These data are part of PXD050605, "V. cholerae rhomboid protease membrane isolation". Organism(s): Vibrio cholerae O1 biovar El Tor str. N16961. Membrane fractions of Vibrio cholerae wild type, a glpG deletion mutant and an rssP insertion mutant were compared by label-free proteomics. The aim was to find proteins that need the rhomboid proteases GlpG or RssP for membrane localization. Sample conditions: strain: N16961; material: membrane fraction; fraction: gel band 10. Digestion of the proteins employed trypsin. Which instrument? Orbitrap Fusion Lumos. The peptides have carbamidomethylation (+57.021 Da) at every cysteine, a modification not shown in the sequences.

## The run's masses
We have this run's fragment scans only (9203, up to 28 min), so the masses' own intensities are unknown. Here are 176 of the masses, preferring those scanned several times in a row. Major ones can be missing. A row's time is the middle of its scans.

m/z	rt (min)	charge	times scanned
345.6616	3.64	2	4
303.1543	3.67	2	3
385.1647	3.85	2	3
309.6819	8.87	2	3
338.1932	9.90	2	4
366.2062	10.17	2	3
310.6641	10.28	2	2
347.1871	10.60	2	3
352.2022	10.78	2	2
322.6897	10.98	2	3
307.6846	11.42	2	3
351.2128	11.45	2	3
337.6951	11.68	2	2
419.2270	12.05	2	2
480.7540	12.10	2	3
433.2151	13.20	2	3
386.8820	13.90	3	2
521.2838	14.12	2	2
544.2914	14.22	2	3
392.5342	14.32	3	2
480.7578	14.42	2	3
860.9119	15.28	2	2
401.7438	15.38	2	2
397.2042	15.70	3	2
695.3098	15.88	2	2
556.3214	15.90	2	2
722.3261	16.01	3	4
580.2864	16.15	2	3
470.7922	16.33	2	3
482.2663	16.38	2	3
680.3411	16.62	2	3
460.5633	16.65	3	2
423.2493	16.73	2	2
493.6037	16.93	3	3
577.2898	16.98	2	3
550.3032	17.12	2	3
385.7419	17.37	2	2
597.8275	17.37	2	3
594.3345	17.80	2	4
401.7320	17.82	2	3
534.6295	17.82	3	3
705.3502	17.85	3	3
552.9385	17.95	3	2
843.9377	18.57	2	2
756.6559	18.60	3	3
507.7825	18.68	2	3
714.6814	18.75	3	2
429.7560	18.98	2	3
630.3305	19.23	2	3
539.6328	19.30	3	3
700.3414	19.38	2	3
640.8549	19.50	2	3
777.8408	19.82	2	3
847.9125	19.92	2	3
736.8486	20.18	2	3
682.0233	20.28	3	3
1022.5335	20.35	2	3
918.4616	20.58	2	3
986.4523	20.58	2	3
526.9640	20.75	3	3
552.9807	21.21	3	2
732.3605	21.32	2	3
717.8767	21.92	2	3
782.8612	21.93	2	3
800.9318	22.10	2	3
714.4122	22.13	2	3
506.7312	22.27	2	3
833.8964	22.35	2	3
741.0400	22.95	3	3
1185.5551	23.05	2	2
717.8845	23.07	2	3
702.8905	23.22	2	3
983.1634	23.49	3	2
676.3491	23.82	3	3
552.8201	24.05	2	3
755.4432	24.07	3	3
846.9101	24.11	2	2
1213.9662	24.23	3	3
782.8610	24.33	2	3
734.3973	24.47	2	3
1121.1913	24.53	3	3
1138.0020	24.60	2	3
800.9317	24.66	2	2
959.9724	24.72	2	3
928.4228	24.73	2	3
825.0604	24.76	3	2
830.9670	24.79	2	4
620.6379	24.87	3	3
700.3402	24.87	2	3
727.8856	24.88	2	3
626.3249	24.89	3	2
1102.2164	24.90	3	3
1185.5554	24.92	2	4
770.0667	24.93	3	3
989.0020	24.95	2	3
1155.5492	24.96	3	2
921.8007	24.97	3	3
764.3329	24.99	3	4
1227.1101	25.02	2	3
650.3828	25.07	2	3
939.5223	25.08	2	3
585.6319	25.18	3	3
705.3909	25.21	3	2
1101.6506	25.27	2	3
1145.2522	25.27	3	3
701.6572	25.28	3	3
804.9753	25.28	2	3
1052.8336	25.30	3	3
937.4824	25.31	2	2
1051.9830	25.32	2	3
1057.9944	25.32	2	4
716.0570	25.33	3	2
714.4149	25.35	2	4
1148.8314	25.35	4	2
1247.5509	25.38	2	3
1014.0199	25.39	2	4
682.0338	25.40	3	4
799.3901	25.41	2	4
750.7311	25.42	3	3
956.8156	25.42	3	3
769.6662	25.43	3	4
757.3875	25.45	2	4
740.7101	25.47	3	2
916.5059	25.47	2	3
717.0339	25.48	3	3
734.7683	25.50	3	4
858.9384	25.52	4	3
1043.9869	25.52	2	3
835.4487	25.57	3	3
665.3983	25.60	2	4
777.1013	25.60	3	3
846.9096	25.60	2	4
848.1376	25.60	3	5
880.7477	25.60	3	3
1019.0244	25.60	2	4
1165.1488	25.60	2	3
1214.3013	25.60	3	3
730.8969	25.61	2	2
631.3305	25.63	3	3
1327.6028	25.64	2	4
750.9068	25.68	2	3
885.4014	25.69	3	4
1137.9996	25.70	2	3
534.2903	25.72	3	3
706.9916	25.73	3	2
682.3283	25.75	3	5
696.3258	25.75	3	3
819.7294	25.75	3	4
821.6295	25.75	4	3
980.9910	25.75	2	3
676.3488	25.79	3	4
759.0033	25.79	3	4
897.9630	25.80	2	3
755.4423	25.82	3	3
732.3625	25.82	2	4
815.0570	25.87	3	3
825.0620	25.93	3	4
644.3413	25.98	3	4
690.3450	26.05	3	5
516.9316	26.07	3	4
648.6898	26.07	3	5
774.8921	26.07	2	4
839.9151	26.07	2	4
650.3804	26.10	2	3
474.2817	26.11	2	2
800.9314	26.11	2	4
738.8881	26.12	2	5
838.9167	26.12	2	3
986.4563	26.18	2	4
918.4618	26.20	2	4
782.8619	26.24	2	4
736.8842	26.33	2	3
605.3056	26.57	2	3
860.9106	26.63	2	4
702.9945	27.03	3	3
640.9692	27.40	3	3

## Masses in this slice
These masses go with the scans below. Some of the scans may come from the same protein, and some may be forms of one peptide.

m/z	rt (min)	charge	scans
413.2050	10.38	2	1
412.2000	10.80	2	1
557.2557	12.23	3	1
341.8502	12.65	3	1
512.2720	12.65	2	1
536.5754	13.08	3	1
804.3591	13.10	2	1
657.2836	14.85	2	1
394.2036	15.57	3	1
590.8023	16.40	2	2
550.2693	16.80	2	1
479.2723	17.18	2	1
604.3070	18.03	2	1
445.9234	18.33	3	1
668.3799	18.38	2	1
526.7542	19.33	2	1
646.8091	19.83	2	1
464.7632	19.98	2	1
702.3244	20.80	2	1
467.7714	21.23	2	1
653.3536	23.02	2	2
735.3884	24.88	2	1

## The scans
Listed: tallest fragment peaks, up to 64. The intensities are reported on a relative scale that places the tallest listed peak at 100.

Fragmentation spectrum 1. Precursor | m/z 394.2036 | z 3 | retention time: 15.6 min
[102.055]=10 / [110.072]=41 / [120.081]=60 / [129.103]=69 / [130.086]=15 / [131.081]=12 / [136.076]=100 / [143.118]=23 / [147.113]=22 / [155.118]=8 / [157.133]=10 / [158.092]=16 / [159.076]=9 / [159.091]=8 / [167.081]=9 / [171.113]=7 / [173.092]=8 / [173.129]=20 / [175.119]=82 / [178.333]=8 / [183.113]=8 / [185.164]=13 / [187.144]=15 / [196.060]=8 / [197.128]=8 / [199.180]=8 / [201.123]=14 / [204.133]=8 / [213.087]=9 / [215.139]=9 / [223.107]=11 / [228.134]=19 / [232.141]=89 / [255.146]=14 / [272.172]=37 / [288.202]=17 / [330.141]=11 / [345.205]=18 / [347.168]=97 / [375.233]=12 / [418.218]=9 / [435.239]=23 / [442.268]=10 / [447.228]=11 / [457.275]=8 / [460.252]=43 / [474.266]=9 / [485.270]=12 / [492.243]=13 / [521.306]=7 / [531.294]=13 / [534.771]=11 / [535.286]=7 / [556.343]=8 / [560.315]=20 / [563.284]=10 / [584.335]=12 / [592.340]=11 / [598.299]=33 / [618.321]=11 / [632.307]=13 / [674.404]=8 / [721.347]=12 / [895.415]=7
Call: KTDFASALDGR [very strong]
Ion assignments:
m/z 120.081: imm. F
m/z 158.092: y1-NH3
m/z 173.092: b3^2
m/z 175.119: y1
m/z 232.141: y2
m/z 330.141: y3-NH3
m/z 347.168: y3
m/z 460.252: y4
m/z 492.243: b4
m/z 531.294: y5
m/z 535.286: a5
m/z 563.284: b5
m/z 618.321: y6
m/z 632.307: b6-H2O
m/z 721.347: b7

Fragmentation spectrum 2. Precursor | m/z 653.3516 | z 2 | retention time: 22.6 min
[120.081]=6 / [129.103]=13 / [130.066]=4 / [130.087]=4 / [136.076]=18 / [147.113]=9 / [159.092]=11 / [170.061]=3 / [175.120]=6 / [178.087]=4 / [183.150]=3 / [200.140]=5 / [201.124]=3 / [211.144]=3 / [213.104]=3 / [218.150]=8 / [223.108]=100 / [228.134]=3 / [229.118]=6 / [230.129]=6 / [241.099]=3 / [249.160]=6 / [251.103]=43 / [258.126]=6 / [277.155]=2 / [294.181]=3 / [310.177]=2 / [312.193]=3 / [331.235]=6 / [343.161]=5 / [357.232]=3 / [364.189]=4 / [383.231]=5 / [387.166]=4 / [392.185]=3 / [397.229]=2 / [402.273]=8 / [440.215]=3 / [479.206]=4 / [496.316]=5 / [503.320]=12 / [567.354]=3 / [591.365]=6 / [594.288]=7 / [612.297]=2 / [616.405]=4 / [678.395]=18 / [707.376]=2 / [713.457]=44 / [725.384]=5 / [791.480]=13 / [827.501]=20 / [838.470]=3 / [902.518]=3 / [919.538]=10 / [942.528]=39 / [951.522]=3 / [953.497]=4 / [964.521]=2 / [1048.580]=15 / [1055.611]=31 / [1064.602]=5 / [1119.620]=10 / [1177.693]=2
Call: SYLDNPLTALAK [strong]
Ion assignments:
m/z 129.103: y1-H2O
m/z 130.087: y1-NH3
m/z 136.076: imm. Y
m/z 147.113: y1
m/z 183.150: int. PL-CO
m/z 200.140: y2-H2O
m/z 201.124: y2-NH3
m/z 211.144: int. PL
m/z 218.150: y2
m/z 223.108: a2
m/z 229.118: int. LD
m/z 249.160: int. YL-CO
m/z 251.103: b2
m/z 277.155: int. YL
m/z 294.181: int. PLT-H2O
m/z 312.193: int. PLT
m/z 331.235: y3
m/z 343.161: int. LDN
m/z 357.232: y7^2
m/z 364.189: b3
m/z 383.231: int. PLTA
m/z 392.185: int. YLD
m/z 402.273: y4
m/z 440.215: int. LDNP
m/z 496.316: int. PLTAL
m/z 503.320: y5
m/z 567.354: int. PLTALA
m/z 616.405: y6
m/z 713.457: y7
m/z 827.501: y8
m/z 942.528: y9
m/z 1055.611: y10

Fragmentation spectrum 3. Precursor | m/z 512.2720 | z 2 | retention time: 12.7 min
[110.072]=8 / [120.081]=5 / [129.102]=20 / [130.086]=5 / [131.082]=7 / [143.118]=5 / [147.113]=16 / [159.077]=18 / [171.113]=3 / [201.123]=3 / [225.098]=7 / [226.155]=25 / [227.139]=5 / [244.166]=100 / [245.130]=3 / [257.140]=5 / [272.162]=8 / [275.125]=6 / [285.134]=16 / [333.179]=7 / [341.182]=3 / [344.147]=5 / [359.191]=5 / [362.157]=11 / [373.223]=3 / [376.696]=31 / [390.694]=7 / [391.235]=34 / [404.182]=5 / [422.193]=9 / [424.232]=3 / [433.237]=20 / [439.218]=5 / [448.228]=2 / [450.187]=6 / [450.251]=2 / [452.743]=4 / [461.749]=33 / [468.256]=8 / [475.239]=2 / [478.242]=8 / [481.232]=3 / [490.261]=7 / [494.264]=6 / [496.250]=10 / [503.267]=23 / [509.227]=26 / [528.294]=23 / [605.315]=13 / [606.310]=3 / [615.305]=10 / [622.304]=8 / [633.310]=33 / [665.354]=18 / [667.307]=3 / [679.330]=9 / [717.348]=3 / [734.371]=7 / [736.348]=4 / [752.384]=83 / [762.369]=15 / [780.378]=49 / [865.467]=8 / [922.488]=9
Call: TGISHHFPK [very strong]
Ion assignments:
m/z 110.072: imm. H
m/z 120.081: imm. F
m/z 129.102: y1-H2O
m/z 130.086: y1-NH3
m/z 131.082: a2
m/z 143.118: int. GI-CO
m/z 147.113: y1
m/z 159.077: b2
m/z 171.113: int. GI
m/z 201.123: int. IS
m/z 225.098: int. SH
m/z 226.155: y2-H2O
m/z 227.139: y2-NH3
m/z 244.166: y2
m/z 245.130: int. FP
m/z 257.140: int. HF-CO
m/z 272.162: b3
m/z 275.125: int. HH
m/z 285.134: int. HF
m/z 333.179: y5^2
m/z 341.182: b4-H2O
m/z 344.147: int. SHH-H2O
m/z 359.191: b4
m/z 362.157: int. SHH
m/z 373.223: y3-H2O
m/z 376.696: y6^2
m/z 390.694: b7^2
m/z 391.235: y3
m/z 422.193: int. HHF
m/z 424.232: y7-H2O^2
m/z 433.237: y7^2
m/z 439.218: b8^2
m/z 452.743: y8-H2O^2
m/z 461.749: y8^2
m/z 468.256: a5
m/z 475.239: int. ISHH
m/z 478.242: b5-H2O
m/z 496.250: b5
m/z 503.267: parent-H2O^2
m/z 509.227: int. SHHF
m/z 528.294: y4
m/z 605.315: a6
m/z 615.305: b6-H2O
m/z 633.310: b6
m/z 665.354: y5
m/z 734.371: y6-H2O
m/z 752.384: y6
m/z 762.369: b7-H2O
m/z 780.378: b7
m/z 865.467: y7
m/z 922.488: y8

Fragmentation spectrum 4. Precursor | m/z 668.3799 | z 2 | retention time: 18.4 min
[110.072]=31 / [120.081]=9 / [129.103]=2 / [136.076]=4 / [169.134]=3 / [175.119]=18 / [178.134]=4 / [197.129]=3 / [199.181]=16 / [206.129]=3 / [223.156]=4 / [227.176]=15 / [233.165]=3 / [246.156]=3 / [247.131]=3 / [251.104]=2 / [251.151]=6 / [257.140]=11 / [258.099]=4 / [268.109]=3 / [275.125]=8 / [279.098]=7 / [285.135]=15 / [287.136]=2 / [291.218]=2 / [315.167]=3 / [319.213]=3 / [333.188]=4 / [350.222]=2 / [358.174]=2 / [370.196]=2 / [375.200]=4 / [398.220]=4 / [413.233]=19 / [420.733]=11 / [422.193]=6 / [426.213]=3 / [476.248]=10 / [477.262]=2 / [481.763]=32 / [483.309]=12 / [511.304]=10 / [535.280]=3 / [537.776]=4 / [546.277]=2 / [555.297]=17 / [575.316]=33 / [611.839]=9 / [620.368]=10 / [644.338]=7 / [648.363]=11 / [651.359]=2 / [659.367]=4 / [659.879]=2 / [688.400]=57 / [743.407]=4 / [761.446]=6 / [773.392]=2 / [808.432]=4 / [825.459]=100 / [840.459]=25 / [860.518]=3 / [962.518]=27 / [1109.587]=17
Call: LLFHHIVTAER [very strong]
Ion assignments:
m/z 110.072: imm. H
m/z 120.081: imm. F
m/z 175.119: y1
m/z 199.181: a2
m/z 223.156: int. HI-CO
m/z 227.176: b2
m/z 247.131: int. HH-CO
m/z 251.151: int. HI
m/z 257.140: int. FH-CO
m/z 275.125: int. HH
m/z 285.135: int. FH
m/z 287.136: y2-NH3
m/z 350.222: int. HIV
m/z 358.174: y3-NH3
m/z 375.200: y3
m/z 398.220: int. LFH
m/z 413.233: y7^2
m/z 422.193: int. FHH
m/z 476.248: y4
m/z 481.763: y8^2
m/z 483.309: a4
m/z 511.304: b4
m/z 535.280: int. LFHH
m/z 555.297: y9^2
m/z 575.316: y5
m/z 611.839: y10^2
m/z 620.368: a5
m/z 648.363: b5
m/z 688.400: y6
m/z 761.446: b6
m/z 808.432: y7-NH3
m/z 825.459: y7
m/z 860.518: b7
m/z 962.518: y8
m/z 1109.587: y9

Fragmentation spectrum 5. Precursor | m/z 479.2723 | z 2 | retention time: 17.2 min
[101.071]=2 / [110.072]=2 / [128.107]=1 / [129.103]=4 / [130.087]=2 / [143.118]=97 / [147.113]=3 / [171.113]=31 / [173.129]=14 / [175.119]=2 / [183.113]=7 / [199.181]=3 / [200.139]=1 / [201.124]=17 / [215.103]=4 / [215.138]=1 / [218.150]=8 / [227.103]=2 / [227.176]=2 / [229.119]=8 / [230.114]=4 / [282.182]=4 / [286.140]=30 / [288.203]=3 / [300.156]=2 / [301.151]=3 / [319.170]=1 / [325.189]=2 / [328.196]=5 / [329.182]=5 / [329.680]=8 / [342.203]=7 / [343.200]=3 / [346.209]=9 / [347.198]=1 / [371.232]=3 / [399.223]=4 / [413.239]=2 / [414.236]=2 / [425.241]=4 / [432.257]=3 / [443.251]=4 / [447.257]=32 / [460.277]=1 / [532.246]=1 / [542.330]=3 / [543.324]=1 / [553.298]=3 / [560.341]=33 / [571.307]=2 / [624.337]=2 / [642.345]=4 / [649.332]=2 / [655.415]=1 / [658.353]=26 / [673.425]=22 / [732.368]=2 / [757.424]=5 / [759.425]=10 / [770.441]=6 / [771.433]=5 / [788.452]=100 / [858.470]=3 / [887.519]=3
Call: VTVPELGSR [very strong]
Ion assignments:
m/z 173.129: a2
m/z 175.119: y1
m/z 183.113: b2-H2O
m/z 201.124: b2
m/z 282.182: b3-H2O
m/z 319.170: y3
m/z 329.680: y6^2
m/z 432.257: y4
m/z 658.353: y6
m/z 757.424: y7
m/z 858.470: y8
Probable second peptide in the scan: AVDLLTQAK/2 at m/z 479.78, with y1 147.113, b2 171.113, y2 218.150, b3 286.140, y3 346.209, b4 399.223, y4 447.257, y5 560.341, y6 673.425, y7 788.452, y8 887.519

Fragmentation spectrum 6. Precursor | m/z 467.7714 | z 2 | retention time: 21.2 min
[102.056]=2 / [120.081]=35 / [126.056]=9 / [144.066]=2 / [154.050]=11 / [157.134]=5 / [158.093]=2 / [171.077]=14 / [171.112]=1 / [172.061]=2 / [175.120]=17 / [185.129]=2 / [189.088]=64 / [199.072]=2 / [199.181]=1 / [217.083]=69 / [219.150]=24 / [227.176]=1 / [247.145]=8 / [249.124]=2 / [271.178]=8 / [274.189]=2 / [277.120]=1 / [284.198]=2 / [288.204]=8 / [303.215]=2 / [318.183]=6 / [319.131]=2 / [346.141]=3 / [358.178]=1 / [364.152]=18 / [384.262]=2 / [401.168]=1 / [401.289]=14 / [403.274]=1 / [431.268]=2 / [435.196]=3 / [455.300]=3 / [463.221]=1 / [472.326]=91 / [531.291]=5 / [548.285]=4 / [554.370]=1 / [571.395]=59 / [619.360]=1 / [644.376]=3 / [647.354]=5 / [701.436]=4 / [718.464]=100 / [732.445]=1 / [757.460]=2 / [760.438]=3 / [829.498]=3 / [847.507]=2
Call: SEFVAILR [very strong]
Ion assignments:
m/z 102.056: imm. E
m/z 120.081: imm. F
m/z 157.134: int. AI-CO
m/z 158.093: y1-NH3
m/z 171.112: int. VA
m/z 175.120: y1
m/z 185.129: int. AI
m/z 189.088: a2
m/z 199.072: b2-H2O
m/z 199.181: int. IL-CO
m/z 217.083: b2
m/z 219.150: int. FV-CO
m/z 227.176: int. IL
m/z 247.145: int. FV
m/z 249.124: int. EF-CO
m/z 271.178: y2-NH3
m/z 277.120: int. EF
m/z 284.198: int. VAI
m/z 288.204: y2
m/z 318.183: int. FVA
m/z 346.141: b3-H2O
m/z 364.152: b3
m/z 384.262: y3-NH3
m/z 401.289: y3
m/z 431.268: int. FVAI
m/z 455.300: y4-NH3
m/z 463.221: b4
m/z 472.326: y4
m/z 554.370: y5-NH3
m/z 571.395: y5
m/z 701.436: y6-NH3
m/z 718.464: y6
m/z 829.498: y7-H2O
m/z 847.507: y7

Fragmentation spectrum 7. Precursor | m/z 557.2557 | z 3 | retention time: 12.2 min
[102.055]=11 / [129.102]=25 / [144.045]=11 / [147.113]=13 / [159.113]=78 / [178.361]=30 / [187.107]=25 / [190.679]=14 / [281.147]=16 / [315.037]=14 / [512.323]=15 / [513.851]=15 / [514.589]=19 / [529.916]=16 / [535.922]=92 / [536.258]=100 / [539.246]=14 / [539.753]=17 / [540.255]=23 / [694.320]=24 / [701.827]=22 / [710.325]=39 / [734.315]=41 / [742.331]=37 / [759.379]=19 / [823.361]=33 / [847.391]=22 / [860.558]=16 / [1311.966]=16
Call: SVERDM(ox)IEDEM(ox)RK [strong]
Ion assignments:
m/z 102.055: imm. E
m/z 129.102: y1-H2O
m/z 147.113: y1
m/z 159.113: a2
m/z 187.107: b2
m/z 281.147: y4-H2O^2
m/z 535.922: parent-CH4SO^3
m/z 536.258: parent-CH4SO^3 M+1
m/z 694.320: y5
m/z 710.325: y11-CH4SO^2
m/z 734.315: b6
m/z 742.331: y11^2
m/z 823.361: y6
m/z 847.391: b7

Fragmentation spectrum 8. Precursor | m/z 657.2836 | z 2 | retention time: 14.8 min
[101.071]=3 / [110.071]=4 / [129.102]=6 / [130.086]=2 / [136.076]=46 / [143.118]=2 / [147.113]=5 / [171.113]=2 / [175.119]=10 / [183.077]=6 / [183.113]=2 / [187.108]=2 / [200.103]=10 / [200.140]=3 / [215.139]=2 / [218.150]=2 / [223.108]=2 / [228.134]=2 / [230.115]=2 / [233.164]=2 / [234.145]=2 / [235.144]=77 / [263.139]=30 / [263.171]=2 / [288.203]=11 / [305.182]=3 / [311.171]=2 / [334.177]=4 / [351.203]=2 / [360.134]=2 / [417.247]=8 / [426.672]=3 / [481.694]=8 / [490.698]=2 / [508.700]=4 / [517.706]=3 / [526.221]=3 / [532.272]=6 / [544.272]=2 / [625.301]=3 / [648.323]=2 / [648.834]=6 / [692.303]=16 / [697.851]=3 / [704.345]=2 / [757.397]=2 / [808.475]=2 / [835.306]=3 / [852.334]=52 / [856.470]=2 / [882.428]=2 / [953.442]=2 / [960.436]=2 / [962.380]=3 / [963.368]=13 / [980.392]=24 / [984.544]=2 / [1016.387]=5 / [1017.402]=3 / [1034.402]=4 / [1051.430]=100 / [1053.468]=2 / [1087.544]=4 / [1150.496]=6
Call: YVAQCCDELR [very strong]
Ion assignments:
m/z 101.071: imm. Q
m/z 136.076: imm. Y
m/z 143.118: int. VA-CO
m/z 171.113: int. VA
m/z 175.119: y1
m/z 200.103: int. AQ
m/z 235.144: a2
m/z 263.139: b2
m/z 288.203: y2
m/z 334.177: b3
m/z 360.134: int. AQC
m/z 417.247: y3
m/z 426.672: y6^2
m/z 481.694: y7-H2O^2
m/z 490.698: y7^2
m/z 517.706: y8-NH3^2
m/z 526.221: y8^2
m/z 532.272: y4
m/z 692.303: y5
m/z 835.306: y6-NH3
m/z 852.334: y6
m/z 962.380: y7-H2O
m/z 963.368: y7-NH3
m/z 980.392: y7
m/z 1034.402: y8-NH3
m/z 1051.430: y8
m/z 1150.496: y9

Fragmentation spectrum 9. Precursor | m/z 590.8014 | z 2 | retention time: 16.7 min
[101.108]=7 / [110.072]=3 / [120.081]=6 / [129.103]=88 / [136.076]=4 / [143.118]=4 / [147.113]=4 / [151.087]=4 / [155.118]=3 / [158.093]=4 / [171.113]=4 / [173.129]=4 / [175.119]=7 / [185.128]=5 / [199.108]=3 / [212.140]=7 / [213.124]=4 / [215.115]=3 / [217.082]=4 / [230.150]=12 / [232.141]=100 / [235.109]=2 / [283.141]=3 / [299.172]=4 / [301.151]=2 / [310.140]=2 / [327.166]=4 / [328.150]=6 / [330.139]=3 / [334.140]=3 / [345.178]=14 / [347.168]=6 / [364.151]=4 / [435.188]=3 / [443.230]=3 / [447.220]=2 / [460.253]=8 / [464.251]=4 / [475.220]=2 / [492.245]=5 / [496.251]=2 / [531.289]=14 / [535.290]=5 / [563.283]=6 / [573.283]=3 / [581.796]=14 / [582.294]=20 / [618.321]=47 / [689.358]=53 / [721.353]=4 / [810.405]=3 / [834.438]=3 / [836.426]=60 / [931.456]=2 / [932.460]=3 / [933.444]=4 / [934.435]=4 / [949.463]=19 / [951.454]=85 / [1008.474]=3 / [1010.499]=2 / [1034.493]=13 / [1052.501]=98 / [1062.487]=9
Same neutral mass as scan 1, in a different charge state. Recurring here: scan 1's b5, b7, y1, y2, y3, y4, y5 and y6.
Call: KTDFASALDGR [very strong]
Ion assignments:
m/z 101.108: a1
m/z 120.081: imm. F
m/z 158.093: y1-NH3
m/z 175.119: y1
m/z 185.128: int. AL
m/z 212.140: b2-H2O
m/z 213.124: b2-NH3
m/z 215.115: y2-NH3
m/z 217.082: int. TD
m/z 230.150: b2
m/z 232.141: y2
m/z 301.151: y6-NH3^2
m/z 327.166: b3-H2O
m/z 328.150: b3-NH3
m/z 330.139: y3-NH3
m/z 334.140: int. DFA
m/z 345.178: b3
m/z 347.168: y3
m/z 364.151: int. TDF
m/z 435.188: int. TDFA
m/z 443.230: y4-NH3
m/z 460.253: y4
m/z 464.251: a4
m/z 475.220: b4-NH3
m/z 492.245: b4
m/z 531.289: y5
m/z 535.290: a5
m/z 563.283: b5
m/z 581.796: parent-H2O^2
m/z 582.294: parent-NH3^2
m/z 618.321: y6
m/z 689.358: y7
m/z 721.353: b7
m/z 834.438: b8
m/z 836.426: y8
m/z 931.456: b9-H2O
m/z 932.460: b9-H2O M+1
m/z 933.444: y9-H2O
m/z 934.435: y9-NH3
m/z 949.463: b9
m/z 951.454: y9
m/z 1034.493: y10-H2O
m/z 1052.501: y10

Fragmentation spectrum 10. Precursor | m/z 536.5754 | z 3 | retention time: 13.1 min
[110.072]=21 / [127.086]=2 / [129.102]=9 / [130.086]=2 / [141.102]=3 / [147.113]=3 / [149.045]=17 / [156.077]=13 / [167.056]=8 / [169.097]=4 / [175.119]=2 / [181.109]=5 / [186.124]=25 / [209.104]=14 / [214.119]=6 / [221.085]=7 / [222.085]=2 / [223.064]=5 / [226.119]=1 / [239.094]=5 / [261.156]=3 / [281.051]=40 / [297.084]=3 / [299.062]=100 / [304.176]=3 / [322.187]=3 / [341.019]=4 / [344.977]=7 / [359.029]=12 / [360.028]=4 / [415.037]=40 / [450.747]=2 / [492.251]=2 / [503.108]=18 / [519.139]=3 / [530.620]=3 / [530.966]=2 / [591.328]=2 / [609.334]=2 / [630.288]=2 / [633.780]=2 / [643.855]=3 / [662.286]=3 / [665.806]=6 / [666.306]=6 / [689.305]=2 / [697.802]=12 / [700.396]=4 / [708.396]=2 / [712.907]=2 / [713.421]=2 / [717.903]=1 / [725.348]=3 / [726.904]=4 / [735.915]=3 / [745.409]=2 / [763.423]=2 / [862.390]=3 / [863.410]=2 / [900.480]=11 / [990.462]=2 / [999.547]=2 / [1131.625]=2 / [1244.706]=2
Call: NVAGM(ox)EGAHSTEFNK [very strong]
Ion assignments:
m/z 110.072: imm. H
m/z 129.102: y1-H2O
m/z 130.086: y1-NH3
m/z 147.113: y1
m/z 186.124: a2
m/z 214.119: b2
m/z 261.156: y2
m/z 630.288: y12-CH4SO^2
m/z 633.780: y11^2
m/z 662.286: y12^2
m/z 665.806: y13-CH4SO^2
m/z 666.306: y13-CH4SO^2 M+1
m/z 697.802: y13^2
m/z 725.348: y6
m/z 990.462: y9

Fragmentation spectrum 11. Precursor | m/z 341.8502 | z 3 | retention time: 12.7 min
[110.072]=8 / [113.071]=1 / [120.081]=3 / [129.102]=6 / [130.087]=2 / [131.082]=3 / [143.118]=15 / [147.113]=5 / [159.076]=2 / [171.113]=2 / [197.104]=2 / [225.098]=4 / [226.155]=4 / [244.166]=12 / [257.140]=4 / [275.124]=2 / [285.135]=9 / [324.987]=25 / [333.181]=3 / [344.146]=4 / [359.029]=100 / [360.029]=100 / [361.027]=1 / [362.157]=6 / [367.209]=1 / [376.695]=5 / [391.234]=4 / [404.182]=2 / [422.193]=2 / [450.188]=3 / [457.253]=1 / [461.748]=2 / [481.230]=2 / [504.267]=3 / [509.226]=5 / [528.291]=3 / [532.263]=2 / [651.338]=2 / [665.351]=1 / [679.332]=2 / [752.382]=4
The same neutral mass as scan 3, in a different charge state and at about the same time. Recurring here: scan 3's y2, y3, y4, y5, y5^2, y6, y6^2 and y8^2.
Call: TGISHHFPK [very strong]
Ion assignments:
m/z 110.072: imm. H
m/z 120.081: imm. F
m/z 129.102: y1-H2O
m/z 130.087: y1-NH3
m/z 131.082: a2
m/z 147.113: y1
m/z 159.076: b2
m/z 226.155: y2-H2O
m/z 244.166: y2
m/z 333.181: y5^2
m/z 376.695: y6^2
m/z 391.234: y3
m/z 461.748: y8^2
m/z 528.291: y4
m/z 665.351: y5
m/z 752.382: y6

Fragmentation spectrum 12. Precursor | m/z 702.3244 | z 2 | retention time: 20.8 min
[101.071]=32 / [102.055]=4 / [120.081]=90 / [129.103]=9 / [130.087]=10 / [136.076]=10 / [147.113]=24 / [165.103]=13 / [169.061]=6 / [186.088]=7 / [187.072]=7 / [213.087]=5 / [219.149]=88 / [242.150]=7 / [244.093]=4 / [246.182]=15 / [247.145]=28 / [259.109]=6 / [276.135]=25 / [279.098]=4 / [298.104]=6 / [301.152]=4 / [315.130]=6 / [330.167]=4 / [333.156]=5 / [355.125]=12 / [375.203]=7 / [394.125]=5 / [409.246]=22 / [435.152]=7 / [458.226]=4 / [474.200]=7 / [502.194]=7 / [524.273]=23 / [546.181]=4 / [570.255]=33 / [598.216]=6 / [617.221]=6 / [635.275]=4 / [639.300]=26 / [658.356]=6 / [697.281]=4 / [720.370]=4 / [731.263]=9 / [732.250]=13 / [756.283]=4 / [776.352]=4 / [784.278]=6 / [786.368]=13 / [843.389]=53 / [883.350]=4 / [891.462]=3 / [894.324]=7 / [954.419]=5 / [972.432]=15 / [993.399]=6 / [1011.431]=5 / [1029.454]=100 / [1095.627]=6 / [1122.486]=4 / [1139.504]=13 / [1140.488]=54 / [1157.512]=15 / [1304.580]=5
Call: VFQGEGFDDYVK [very strong]
Ion assignments:
m/z 101.071: imm. Q
m/z 102.055: imm. E
m/z 120.081: imm. F
m/z 129.103: y1-H2O
m/z 130.087: y1-NH3
m/z 136.076: imm. Y
m/z 147.113: y1
m/z 169.061: int. GE-H2O
m/z 186.088: int. QG
m/z 187.072: int. GE
m/z 219.149: a2
m/z 244.093: int. GEG
m/z 246.182: y2
m/z 247.145: b2
m/z 276.135: int. FQ
m/z 279.098: int. DY
m/z 315.130: int. QGE
m/z 333.156: int. FQG
m/z 375.203: b3
m/z 394.125: int. DDY
m/z 409.246: y3
m/z 435.152: int. GFDD
m/z 524.273: y4
m/z 570.255: y10-H2O^2
m/z 639.300: y5
m/z 786.368: y6
m/z 843.389: y7
m/z 954.419: y8-H2O
m/z 972.432: y8
m/z 1029.454: y9
m/z 1139.504: y10-H2O
m/z 1140.488: y10-NH3
m/z 1157.512: y10
m/z 1304.580: y11

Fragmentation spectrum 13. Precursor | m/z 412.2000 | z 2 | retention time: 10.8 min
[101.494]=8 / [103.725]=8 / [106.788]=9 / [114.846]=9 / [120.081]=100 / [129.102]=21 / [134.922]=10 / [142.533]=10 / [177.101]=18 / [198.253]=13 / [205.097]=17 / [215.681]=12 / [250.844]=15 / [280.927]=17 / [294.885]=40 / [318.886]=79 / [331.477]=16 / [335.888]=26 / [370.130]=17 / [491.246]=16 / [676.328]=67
Call: FGQESQK [strong]
Ion assignments:
m/z 120.081: imm. F
m/z 129.102: y1-H2O
m/z 177.101: a2
m/z 205.097: b2
m/z 491.246: y4
m/z 676.328: y6

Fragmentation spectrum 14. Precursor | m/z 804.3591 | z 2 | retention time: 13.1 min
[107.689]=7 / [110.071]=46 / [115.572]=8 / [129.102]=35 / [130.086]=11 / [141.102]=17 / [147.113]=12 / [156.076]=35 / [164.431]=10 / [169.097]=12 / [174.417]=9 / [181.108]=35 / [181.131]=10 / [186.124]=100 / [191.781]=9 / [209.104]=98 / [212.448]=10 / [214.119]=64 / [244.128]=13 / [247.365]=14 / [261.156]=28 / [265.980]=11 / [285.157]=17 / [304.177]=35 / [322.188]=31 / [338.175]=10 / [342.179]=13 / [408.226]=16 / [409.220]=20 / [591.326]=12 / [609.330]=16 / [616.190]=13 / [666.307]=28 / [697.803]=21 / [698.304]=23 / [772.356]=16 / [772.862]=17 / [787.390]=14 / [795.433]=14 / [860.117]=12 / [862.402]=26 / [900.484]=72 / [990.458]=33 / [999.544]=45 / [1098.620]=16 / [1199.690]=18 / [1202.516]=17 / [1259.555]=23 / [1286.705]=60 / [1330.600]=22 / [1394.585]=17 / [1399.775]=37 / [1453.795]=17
The same neutral mass as scan 10, in a different charge state and at about the same time. Recurring here: that scan's b2, y1, y2, y9 and y13^2.
Call: NVAGM(ox)EGAHSTEFNK [very strong]
Ion assignments:
m/z 110.071: imm. H
m/z 129.102: y1-H2O
m/z 130.086: y1-NH3
m/z 147.113: y1
m/z 186.124: a2
m/z 214.119: b2
m/z 244.128: y2-NH3
m/z 261.156: y2
m/z 285.157: b3
m/z 342.179: b4
m/z 408.226: y3
m/z 697.803: y13^2
m/z 698.304: y13^2 M+1
m/z 772.356: parent-CH4SO^2
m/z 772.862: parent-CH4SO^2 M+1
m/z 862.402: y7
m/z 990.458: y9
m/z 1330.600: y13-CH4SO
m/z 1394.585: y13

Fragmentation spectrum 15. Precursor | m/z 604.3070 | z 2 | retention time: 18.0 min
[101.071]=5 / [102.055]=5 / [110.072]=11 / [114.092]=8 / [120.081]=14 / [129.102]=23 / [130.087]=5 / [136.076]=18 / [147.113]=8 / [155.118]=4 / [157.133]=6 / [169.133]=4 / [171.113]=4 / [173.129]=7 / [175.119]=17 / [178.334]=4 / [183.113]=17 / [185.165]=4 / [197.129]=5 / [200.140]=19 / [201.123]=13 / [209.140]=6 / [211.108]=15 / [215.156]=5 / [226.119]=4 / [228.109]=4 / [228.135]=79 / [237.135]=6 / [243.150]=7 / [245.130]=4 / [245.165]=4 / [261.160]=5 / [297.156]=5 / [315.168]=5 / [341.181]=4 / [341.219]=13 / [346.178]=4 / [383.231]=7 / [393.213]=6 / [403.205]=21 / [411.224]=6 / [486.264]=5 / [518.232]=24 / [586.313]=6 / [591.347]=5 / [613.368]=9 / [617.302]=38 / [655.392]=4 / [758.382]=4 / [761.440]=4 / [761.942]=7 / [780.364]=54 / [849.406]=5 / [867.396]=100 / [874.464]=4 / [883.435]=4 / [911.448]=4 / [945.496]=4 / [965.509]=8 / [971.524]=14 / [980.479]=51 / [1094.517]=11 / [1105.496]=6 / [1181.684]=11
Call: LNLSYVDNNR [very strong]
Ion assignments:
m/z 136.076: imm. Y
m/z 173.129: int. LS-CO
m/z 175.119: y1
m/z 183.113: int. LS-H2O
m/z 200.140: a2
m/z 201.123: int. LS
m/z 211.108: b2-NH3
m/z 228.135: b2
m/z 297.156: int. NLS-H2O
m/z 315.168: int. NLS
m/z 341.219: b3
m/z 403.205: y3
m/z 411.224: b4-NH3
m/z 518.232: y4
m/z 617.302: y5
m/z 780.364: y6
m/z 867.396: y7
m/z 980.479: y8
m/z 1094.517: y9

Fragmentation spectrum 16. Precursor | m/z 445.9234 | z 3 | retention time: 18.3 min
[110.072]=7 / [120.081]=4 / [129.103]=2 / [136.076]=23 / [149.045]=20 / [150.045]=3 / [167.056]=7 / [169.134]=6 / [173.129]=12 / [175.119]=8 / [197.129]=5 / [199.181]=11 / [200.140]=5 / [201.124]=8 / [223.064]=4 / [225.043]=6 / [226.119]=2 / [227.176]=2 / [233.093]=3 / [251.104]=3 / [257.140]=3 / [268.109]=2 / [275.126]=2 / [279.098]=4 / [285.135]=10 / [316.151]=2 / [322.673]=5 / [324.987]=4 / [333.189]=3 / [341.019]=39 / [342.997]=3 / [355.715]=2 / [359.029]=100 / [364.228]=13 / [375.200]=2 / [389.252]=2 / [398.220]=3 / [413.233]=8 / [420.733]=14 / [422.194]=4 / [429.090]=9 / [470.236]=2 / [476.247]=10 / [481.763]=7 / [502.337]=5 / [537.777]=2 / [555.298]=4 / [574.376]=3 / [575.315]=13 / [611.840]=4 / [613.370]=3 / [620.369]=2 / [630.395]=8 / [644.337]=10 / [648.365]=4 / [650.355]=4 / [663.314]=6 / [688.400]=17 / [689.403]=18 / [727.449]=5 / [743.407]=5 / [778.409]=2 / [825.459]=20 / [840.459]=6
The same neutral mass as scan 4, in a different charge state and at about the same time. The peaks in common include that scan's y4, y5, y6, y7, y7^2, y8^2, y9^2 and y10^2.
Call: LLFHHIVTAER [very strong]
Ion assignments:
m/z 110.072: imm. H
m/z 120.081: imm. F
m/z 175.119: y1
m/z 199.181: a2
m/z 227.176: b2
m/z 375.200: y3
m/z 398.220: int. LFH
m/z 413.233: y7^2
m/z 422.194: int. FHH
m/z 476.247: y4
m/z 481.763: y8^2
m/z 555.298: y9^2
m/z 575.315: y5
m/z 611.840: y10^2
m/z 620.369: a5
m/z 648.365: b5
m/z 688.400: y6
m/z 825.459: y7

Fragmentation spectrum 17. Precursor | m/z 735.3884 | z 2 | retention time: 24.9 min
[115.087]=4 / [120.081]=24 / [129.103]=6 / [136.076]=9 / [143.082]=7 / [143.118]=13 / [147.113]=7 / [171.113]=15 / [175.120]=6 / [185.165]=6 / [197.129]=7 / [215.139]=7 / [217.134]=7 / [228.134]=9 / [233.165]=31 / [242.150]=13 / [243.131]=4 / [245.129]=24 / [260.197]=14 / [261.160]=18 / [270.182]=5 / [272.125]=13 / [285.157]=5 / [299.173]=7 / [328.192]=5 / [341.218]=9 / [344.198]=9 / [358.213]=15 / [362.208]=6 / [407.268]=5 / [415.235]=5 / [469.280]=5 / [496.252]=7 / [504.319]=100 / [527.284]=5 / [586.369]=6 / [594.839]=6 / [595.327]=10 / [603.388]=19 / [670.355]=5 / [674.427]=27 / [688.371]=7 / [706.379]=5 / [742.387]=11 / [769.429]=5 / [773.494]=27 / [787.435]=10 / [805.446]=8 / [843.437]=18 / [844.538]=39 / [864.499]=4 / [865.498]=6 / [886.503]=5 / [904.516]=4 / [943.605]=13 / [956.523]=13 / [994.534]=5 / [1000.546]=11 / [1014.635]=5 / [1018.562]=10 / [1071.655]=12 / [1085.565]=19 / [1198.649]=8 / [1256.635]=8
Call: AAEIELTFVASYR [very strong]
Ion assignments:
m/z 115.087: a2
m/z 120.081: imm. F
m/z 136.076: imm. Y
m/z 143.082: b2
m/z 175.120: y1
m/z 272.125: b3
m/z 496.252: y4
m/z 595.327: y5
m/z 742.387: y6
m/z 843.437: y7
m/z 956.523: y8
m/z 1085.565: y9
m/z 1198.649: y10
Probable second peptide in the scan: FLTATTAVVGGLGAVAVAVPFIK/3 at m/z 734.77, with y1 147.113, y2 260.197, b2 261.160, b3 362.208, y3 407.268, y4 504.319, y5 603.388, y6 674.427, b7 706.379, y7 773.494, b8 805.446, b9 904.516, y9 943.605, y10 1014.635, b11 1018.562, y11 1071.655

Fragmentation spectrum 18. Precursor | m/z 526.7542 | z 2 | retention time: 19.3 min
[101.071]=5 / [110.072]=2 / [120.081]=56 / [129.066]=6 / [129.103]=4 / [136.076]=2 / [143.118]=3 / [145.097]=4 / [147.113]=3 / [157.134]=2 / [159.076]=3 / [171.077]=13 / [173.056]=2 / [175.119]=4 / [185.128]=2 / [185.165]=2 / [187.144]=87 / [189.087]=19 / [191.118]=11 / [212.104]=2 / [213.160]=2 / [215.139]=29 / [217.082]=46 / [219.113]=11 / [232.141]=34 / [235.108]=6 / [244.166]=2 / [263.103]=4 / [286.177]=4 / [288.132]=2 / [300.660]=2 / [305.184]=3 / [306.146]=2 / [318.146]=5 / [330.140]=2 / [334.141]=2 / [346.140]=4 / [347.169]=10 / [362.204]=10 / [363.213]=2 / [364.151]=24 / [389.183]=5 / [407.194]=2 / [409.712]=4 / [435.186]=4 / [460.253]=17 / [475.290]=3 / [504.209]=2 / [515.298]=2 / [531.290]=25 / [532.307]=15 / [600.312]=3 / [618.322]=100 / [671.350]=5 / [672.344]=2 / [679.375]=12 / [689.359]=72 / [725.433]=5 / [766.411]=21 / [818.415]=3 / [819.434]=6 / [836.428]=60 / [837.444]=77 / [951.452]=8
Compared with scan 9, this peptide measures about 128.09 Da lighter. Shared peaks include scan 9's y2, y3, y4, y5, y6, y7, y8 and y9. Shifted by that mass: that scan's b3 to 217.082 (b2 here), b4 to 364.151 (b3 here), b5 to 435.186 (b4 here).
Call: TDFASALDGR [very strong]
Ion assignments:
m/z 120.081: imm. F
m/z 157.134: int. AL-CO
m/z 159.076: int. AS
m/z 173.056: int. DG
m/z 175.119: y1
m/z 185.128: int. AL
m/z 189.087: a2
m/z 191.118: int. FA-CO
m/z 217.082: b2
m/z 219.113: int. FA
m/z 232.141: y2
m/z 235.108: int. DF-CO
m/z 263.103: int. DF
m/z 288.132: int. FAS-H2O
m/z 300.660: y6-H2O^2
m/z 306.146: int. FAS
m/z 330.140: y3-NH3
m/z 334.141: int. DFA
m/z 346.140: b3-H2O
m/z 347.169: y3
m/z 364.151: b3
m/z 407.194: a4
m/z 409.712: y8-H2O^2
m/z 435.186: b4
m/z 460.253: y4
m/z 504.209: b5-H2O
m/z 531.290: y5
m/z 600.312: y6-H2O
m/z 618.322: y6
m/z 671.350: y7-H2O
m/z 689.359: y7
m/z 818.415: y8-H2O
m/z 836.428: y8
m/z 951.452: y9
Probable second peptide in the scan: TLASFGIGSAK/2 at m/z 526.29, with y1 147.113, b2 215.139, b3 286.177, y3 305.184, y4 362.204, y5 475.290, y6 532.307, y7 679.375, y8 766.411, y9 837.444

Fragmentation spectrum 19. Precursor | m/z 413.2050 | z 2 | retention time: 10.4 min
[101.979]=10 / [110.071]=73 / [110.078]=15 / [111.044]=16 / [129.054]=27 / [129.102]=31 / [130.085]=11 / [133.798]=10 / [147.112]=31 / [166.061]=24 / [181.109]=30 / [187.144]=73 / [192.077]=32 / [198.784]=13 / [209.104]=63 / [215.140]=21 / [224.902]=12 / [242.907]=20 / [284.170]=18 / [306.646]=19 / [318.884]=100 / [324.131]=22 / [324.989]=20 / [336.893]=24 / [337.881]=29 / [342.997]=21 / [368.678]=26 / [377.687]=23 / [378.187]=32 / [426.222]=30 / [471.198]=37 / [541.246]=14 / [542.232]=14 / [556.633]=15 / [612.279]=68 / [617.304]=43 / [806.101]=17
Call: AHDFAHK [very strong]
Ion assignments:
m/z 110.071: imm. H
m/z 129.102: y1-H2O
m/z 130.085: y1-NH3
m/z 147.112: y1
m/z 181.109: a2
m/z 209.104: b2
m/z 284.170: y2
m/z 324.131: b3
m/z 368.678: y6-H2O^2
m/z 377.687: y6^2
m/z 471.198: b4
m/z 542.232: b5
m/z 617.304: y5

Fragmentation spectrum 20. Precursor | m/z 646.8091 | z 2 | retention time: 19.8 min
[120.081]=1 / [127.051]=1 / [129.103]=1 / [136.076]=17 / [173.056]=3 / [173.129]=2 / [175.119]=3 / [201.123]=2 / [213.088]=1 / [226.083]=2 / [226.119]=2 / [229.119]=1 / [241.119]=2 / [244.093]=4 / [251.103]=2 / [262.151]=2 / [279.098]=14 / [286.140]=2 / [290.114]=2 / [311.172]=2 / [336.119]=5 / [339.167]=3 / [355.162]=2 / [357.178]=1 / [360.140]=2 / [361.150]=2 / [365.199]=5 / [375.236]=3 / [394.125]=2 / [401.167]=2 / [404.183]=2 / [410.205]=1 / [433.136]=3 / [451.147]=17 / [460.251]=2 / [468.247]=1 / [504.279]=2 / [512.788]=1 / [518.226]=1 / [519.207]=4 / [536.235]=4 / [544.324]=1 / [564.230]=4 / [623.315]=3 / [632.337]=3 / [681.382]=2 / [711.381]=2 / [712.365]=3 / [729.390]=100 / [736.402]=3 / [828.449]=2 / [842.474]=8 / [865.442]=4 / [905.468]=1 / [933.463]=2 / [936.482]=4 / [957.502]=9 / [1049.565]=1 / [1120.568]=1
Call: GDYDIPQELSR [very strong]
Ion assignments:
m/z 136.076: imm. Y
m/z 173.056: b2
m/z 173.129: int. LS-CO
m/z 175.119: y1
m/z 201.123: int. LS
m/z 226.119: int. PQ
m/z 229.119: int. DI
m/z 251.103: int. DY-CO
m/z 262.151: y2
m/z 279.098: int. DY
m/z 336.119: b3
m/z 355.162: int. PQE
m/z 365.199: y6^2
m/z 375.236: y3
m/z 394.125: int. DYD
m/z 433.136: b4-H2O
m/z 451.147: b4
m/z 468.247: int. IPQE
m/z 504.279: y4
m/z 536.235: a5
m/z 564.230: b5
m/z 632.337: y5
m/z 711.381: y6-H2O
m/z 712.365: y6-NH3
m/z 729.390: y6
m/z 842.474: y7
m/z 957.502: y8
m/z 1120.568: y9

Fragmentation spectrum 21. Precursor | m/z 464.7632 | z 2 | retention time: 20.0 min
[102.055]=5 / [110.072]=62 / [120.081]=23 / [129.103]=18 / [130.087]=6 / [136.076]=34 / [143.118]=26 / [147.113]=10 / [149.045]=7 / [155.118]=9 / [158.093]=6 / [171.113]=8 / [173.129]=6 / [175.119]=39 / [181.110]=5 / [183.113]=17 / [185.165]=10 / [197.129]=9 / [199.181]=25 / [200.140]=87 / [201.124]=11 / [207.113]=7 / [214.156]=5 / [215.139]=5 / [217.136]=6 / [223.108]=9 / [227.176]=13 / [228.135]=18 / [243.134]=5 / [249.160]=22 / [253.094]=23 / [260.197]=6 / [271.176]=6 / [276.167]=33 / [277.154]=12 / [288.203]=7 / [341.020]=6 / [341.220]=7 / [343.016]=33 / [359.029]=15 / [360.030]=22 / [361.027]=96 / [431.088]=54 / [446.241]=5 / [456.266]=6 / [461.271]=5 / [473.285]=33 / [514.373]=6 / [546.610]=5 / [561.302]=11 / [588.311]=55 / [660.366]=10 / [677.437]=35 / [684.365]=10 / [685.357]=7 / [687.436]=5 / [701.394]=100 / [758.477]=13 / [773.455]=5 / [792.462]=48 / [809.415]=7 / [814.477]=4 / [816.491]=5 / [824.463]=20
Call: NLLDNAIR [very strong]
Ion assignments:
m/z 158.093: y1-NH3
m/z 175.119: y1
m/z 200.140: a2
m/z 228.135: b2
m/z 271.176: y2-NH3
m/z 288.203: y2
m/z 341.220: b3
m/z 473.285: y4
m/z 588.311: y5
m/z 684.365: y6-NH3
m/z 701.394: y6
m/z 814.477: y7

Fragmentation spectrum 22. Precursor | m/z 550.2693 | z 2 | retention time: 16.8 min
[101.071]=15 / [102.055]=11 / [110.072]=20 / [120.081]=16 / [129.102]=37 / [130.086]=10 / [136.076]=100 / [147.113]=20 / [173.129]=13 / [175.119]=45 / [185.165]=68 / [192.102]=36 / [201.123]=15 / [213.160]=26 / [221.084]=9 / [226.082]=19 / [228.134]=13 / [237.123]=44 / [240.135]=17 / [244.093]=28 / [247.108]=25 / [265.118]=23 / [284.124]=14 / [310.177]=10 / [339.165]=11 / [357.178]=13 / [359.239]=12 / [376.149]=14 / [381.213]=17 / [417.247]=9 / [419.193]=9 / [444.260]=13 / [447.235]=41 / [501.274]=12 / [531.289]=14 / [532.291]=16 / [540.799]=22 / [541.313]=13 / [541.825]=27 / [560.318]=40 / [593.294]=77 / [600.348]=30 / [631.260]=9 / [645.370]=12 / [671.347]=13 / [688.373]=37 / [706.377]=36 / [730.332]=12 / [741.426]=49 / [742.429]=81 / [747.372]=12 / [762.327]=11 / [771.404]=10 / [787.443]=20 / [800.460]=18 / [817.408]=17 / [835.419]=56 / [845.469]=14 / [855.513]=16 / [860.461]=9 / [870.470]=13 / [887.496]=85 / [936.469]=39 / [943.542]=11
Call: YTELPDAYK [very strong]
Ion assignments:
m/z 102.055: imm. E
m/z 129.102: y1-H2O
m/z 130.086: y1-NH3
m/z 136.076: imm. Y
m/z 147.113: y1
m/z 237.123: a2
m/z 247.108: b2-H2O
m/z 265.118: b2
m/z 284.124: int. PDA
m/z 310.177: y2
m/z 376.149: b3-H2O
m/z 381.213: y3
m/z 593.294: y5
m/z 688.373: y6-H2O
m/z 706.377: y6
m/z 817.408: y7-H2O
m/z 835.419: y7
m/z 936.469: y8
Probable second peptide in the scan: QDLPLSPTAR/2 at m/z 549.30, with y1 175.119, b2 244.093, b3 357.178, y4 444.260, y5 531.289, y7 741.426

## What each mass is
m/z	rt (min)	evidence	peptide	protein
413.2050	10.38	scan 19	AHDFAHK	Transcriptional regulator, TetR family (Q9KL32)
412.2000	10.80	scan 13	FGQESQK	Transcriptional regulator, TetR family (Q9KL32)
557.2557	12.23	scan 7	SVERDM(ox)IEDEM(ox)RK	lptE
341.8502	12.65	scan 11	TGISHHFPK	Transcriptional regulator, TetR family (Q9KL32)
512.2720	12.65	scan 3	TGISHHFPK	Transcriptional regulator, TetR family (Q9KL32)
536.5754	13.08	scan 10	NVAGM(ox)EGAHSTEFNK	pyrG
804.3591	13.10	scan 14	NVAGM(ox)EGAHSTEFNK	pyrG
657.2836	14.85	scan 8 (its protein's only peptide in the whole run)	YVAQCCDELR	Glutamine amidotransferase type-2 domain-containing protein (Q9KPY3) (rests on one peptide)
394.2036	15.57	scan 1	KTDFASALDGR	Transcriptional regulator, TetR family (Q9KL32)
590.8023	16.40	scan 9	KTDFASALDGR	Transcriptional regulator, TetR family (Q9KL32)
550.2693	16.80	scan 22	YTELPDAYK	pyrG
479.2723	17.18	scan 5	VTVPELGSR	lptE
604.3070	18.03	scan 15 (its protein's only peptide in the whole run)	LNLSYVDNNR	Methyl-accepting chemotaxis protein (A0ABD7SI27) (rests on one peptide)
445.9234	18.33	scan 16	LLFHHIVTAER	Transcriptional regulator, TetR family (Q9KL32)
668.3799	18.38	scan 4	LLFHHIVTAER	Transcriptional regulator, TetR family (Q9KL32)
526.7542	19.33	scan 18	TDFASALDGR	Transcriptional regulator, TetR family (Q9KL32)
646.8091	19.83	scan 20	GDYDIPQELSR	lptE
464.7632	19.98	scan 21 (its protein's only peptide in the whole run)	NLLDNAIR	histidine kinase (A0ABD7SHX6) (rests on one peptide)
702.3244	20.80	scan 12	VFQGEGFDDYVK	rlmE
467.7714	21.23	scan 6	SEFVAILR	Transcriptional regulator, TetR family (Q9KL32)
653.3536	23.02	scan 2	SYLDNPLTALAK	lptE
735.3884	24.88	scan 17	AAEIELTFVASYR	lptE

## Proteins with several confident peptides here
- Scans 1, 3, 4, 6, 9, 11, 13, 16, 18 and 19: 7 peptides of Transcriptional regulator, TetR family (VC_A0917, Q9KL32). These scans cover residues 54-73, 102-127 and 140-146 of its 161 residues.
- Scans 2, 5, 7, 17 and 20: 5 peptides of LPS-assembly lipoprotein LptE (lptE, Q9KTE8). These scans cover residues 39-49, 106-127 and 136-160 of its 213 residues.
- Scans 10, 14 and 22: 2 peptides of CTP synthase (pyrG, Q9KPC4). These scans cover residues 298-306 and 392-406 of its 545 residues.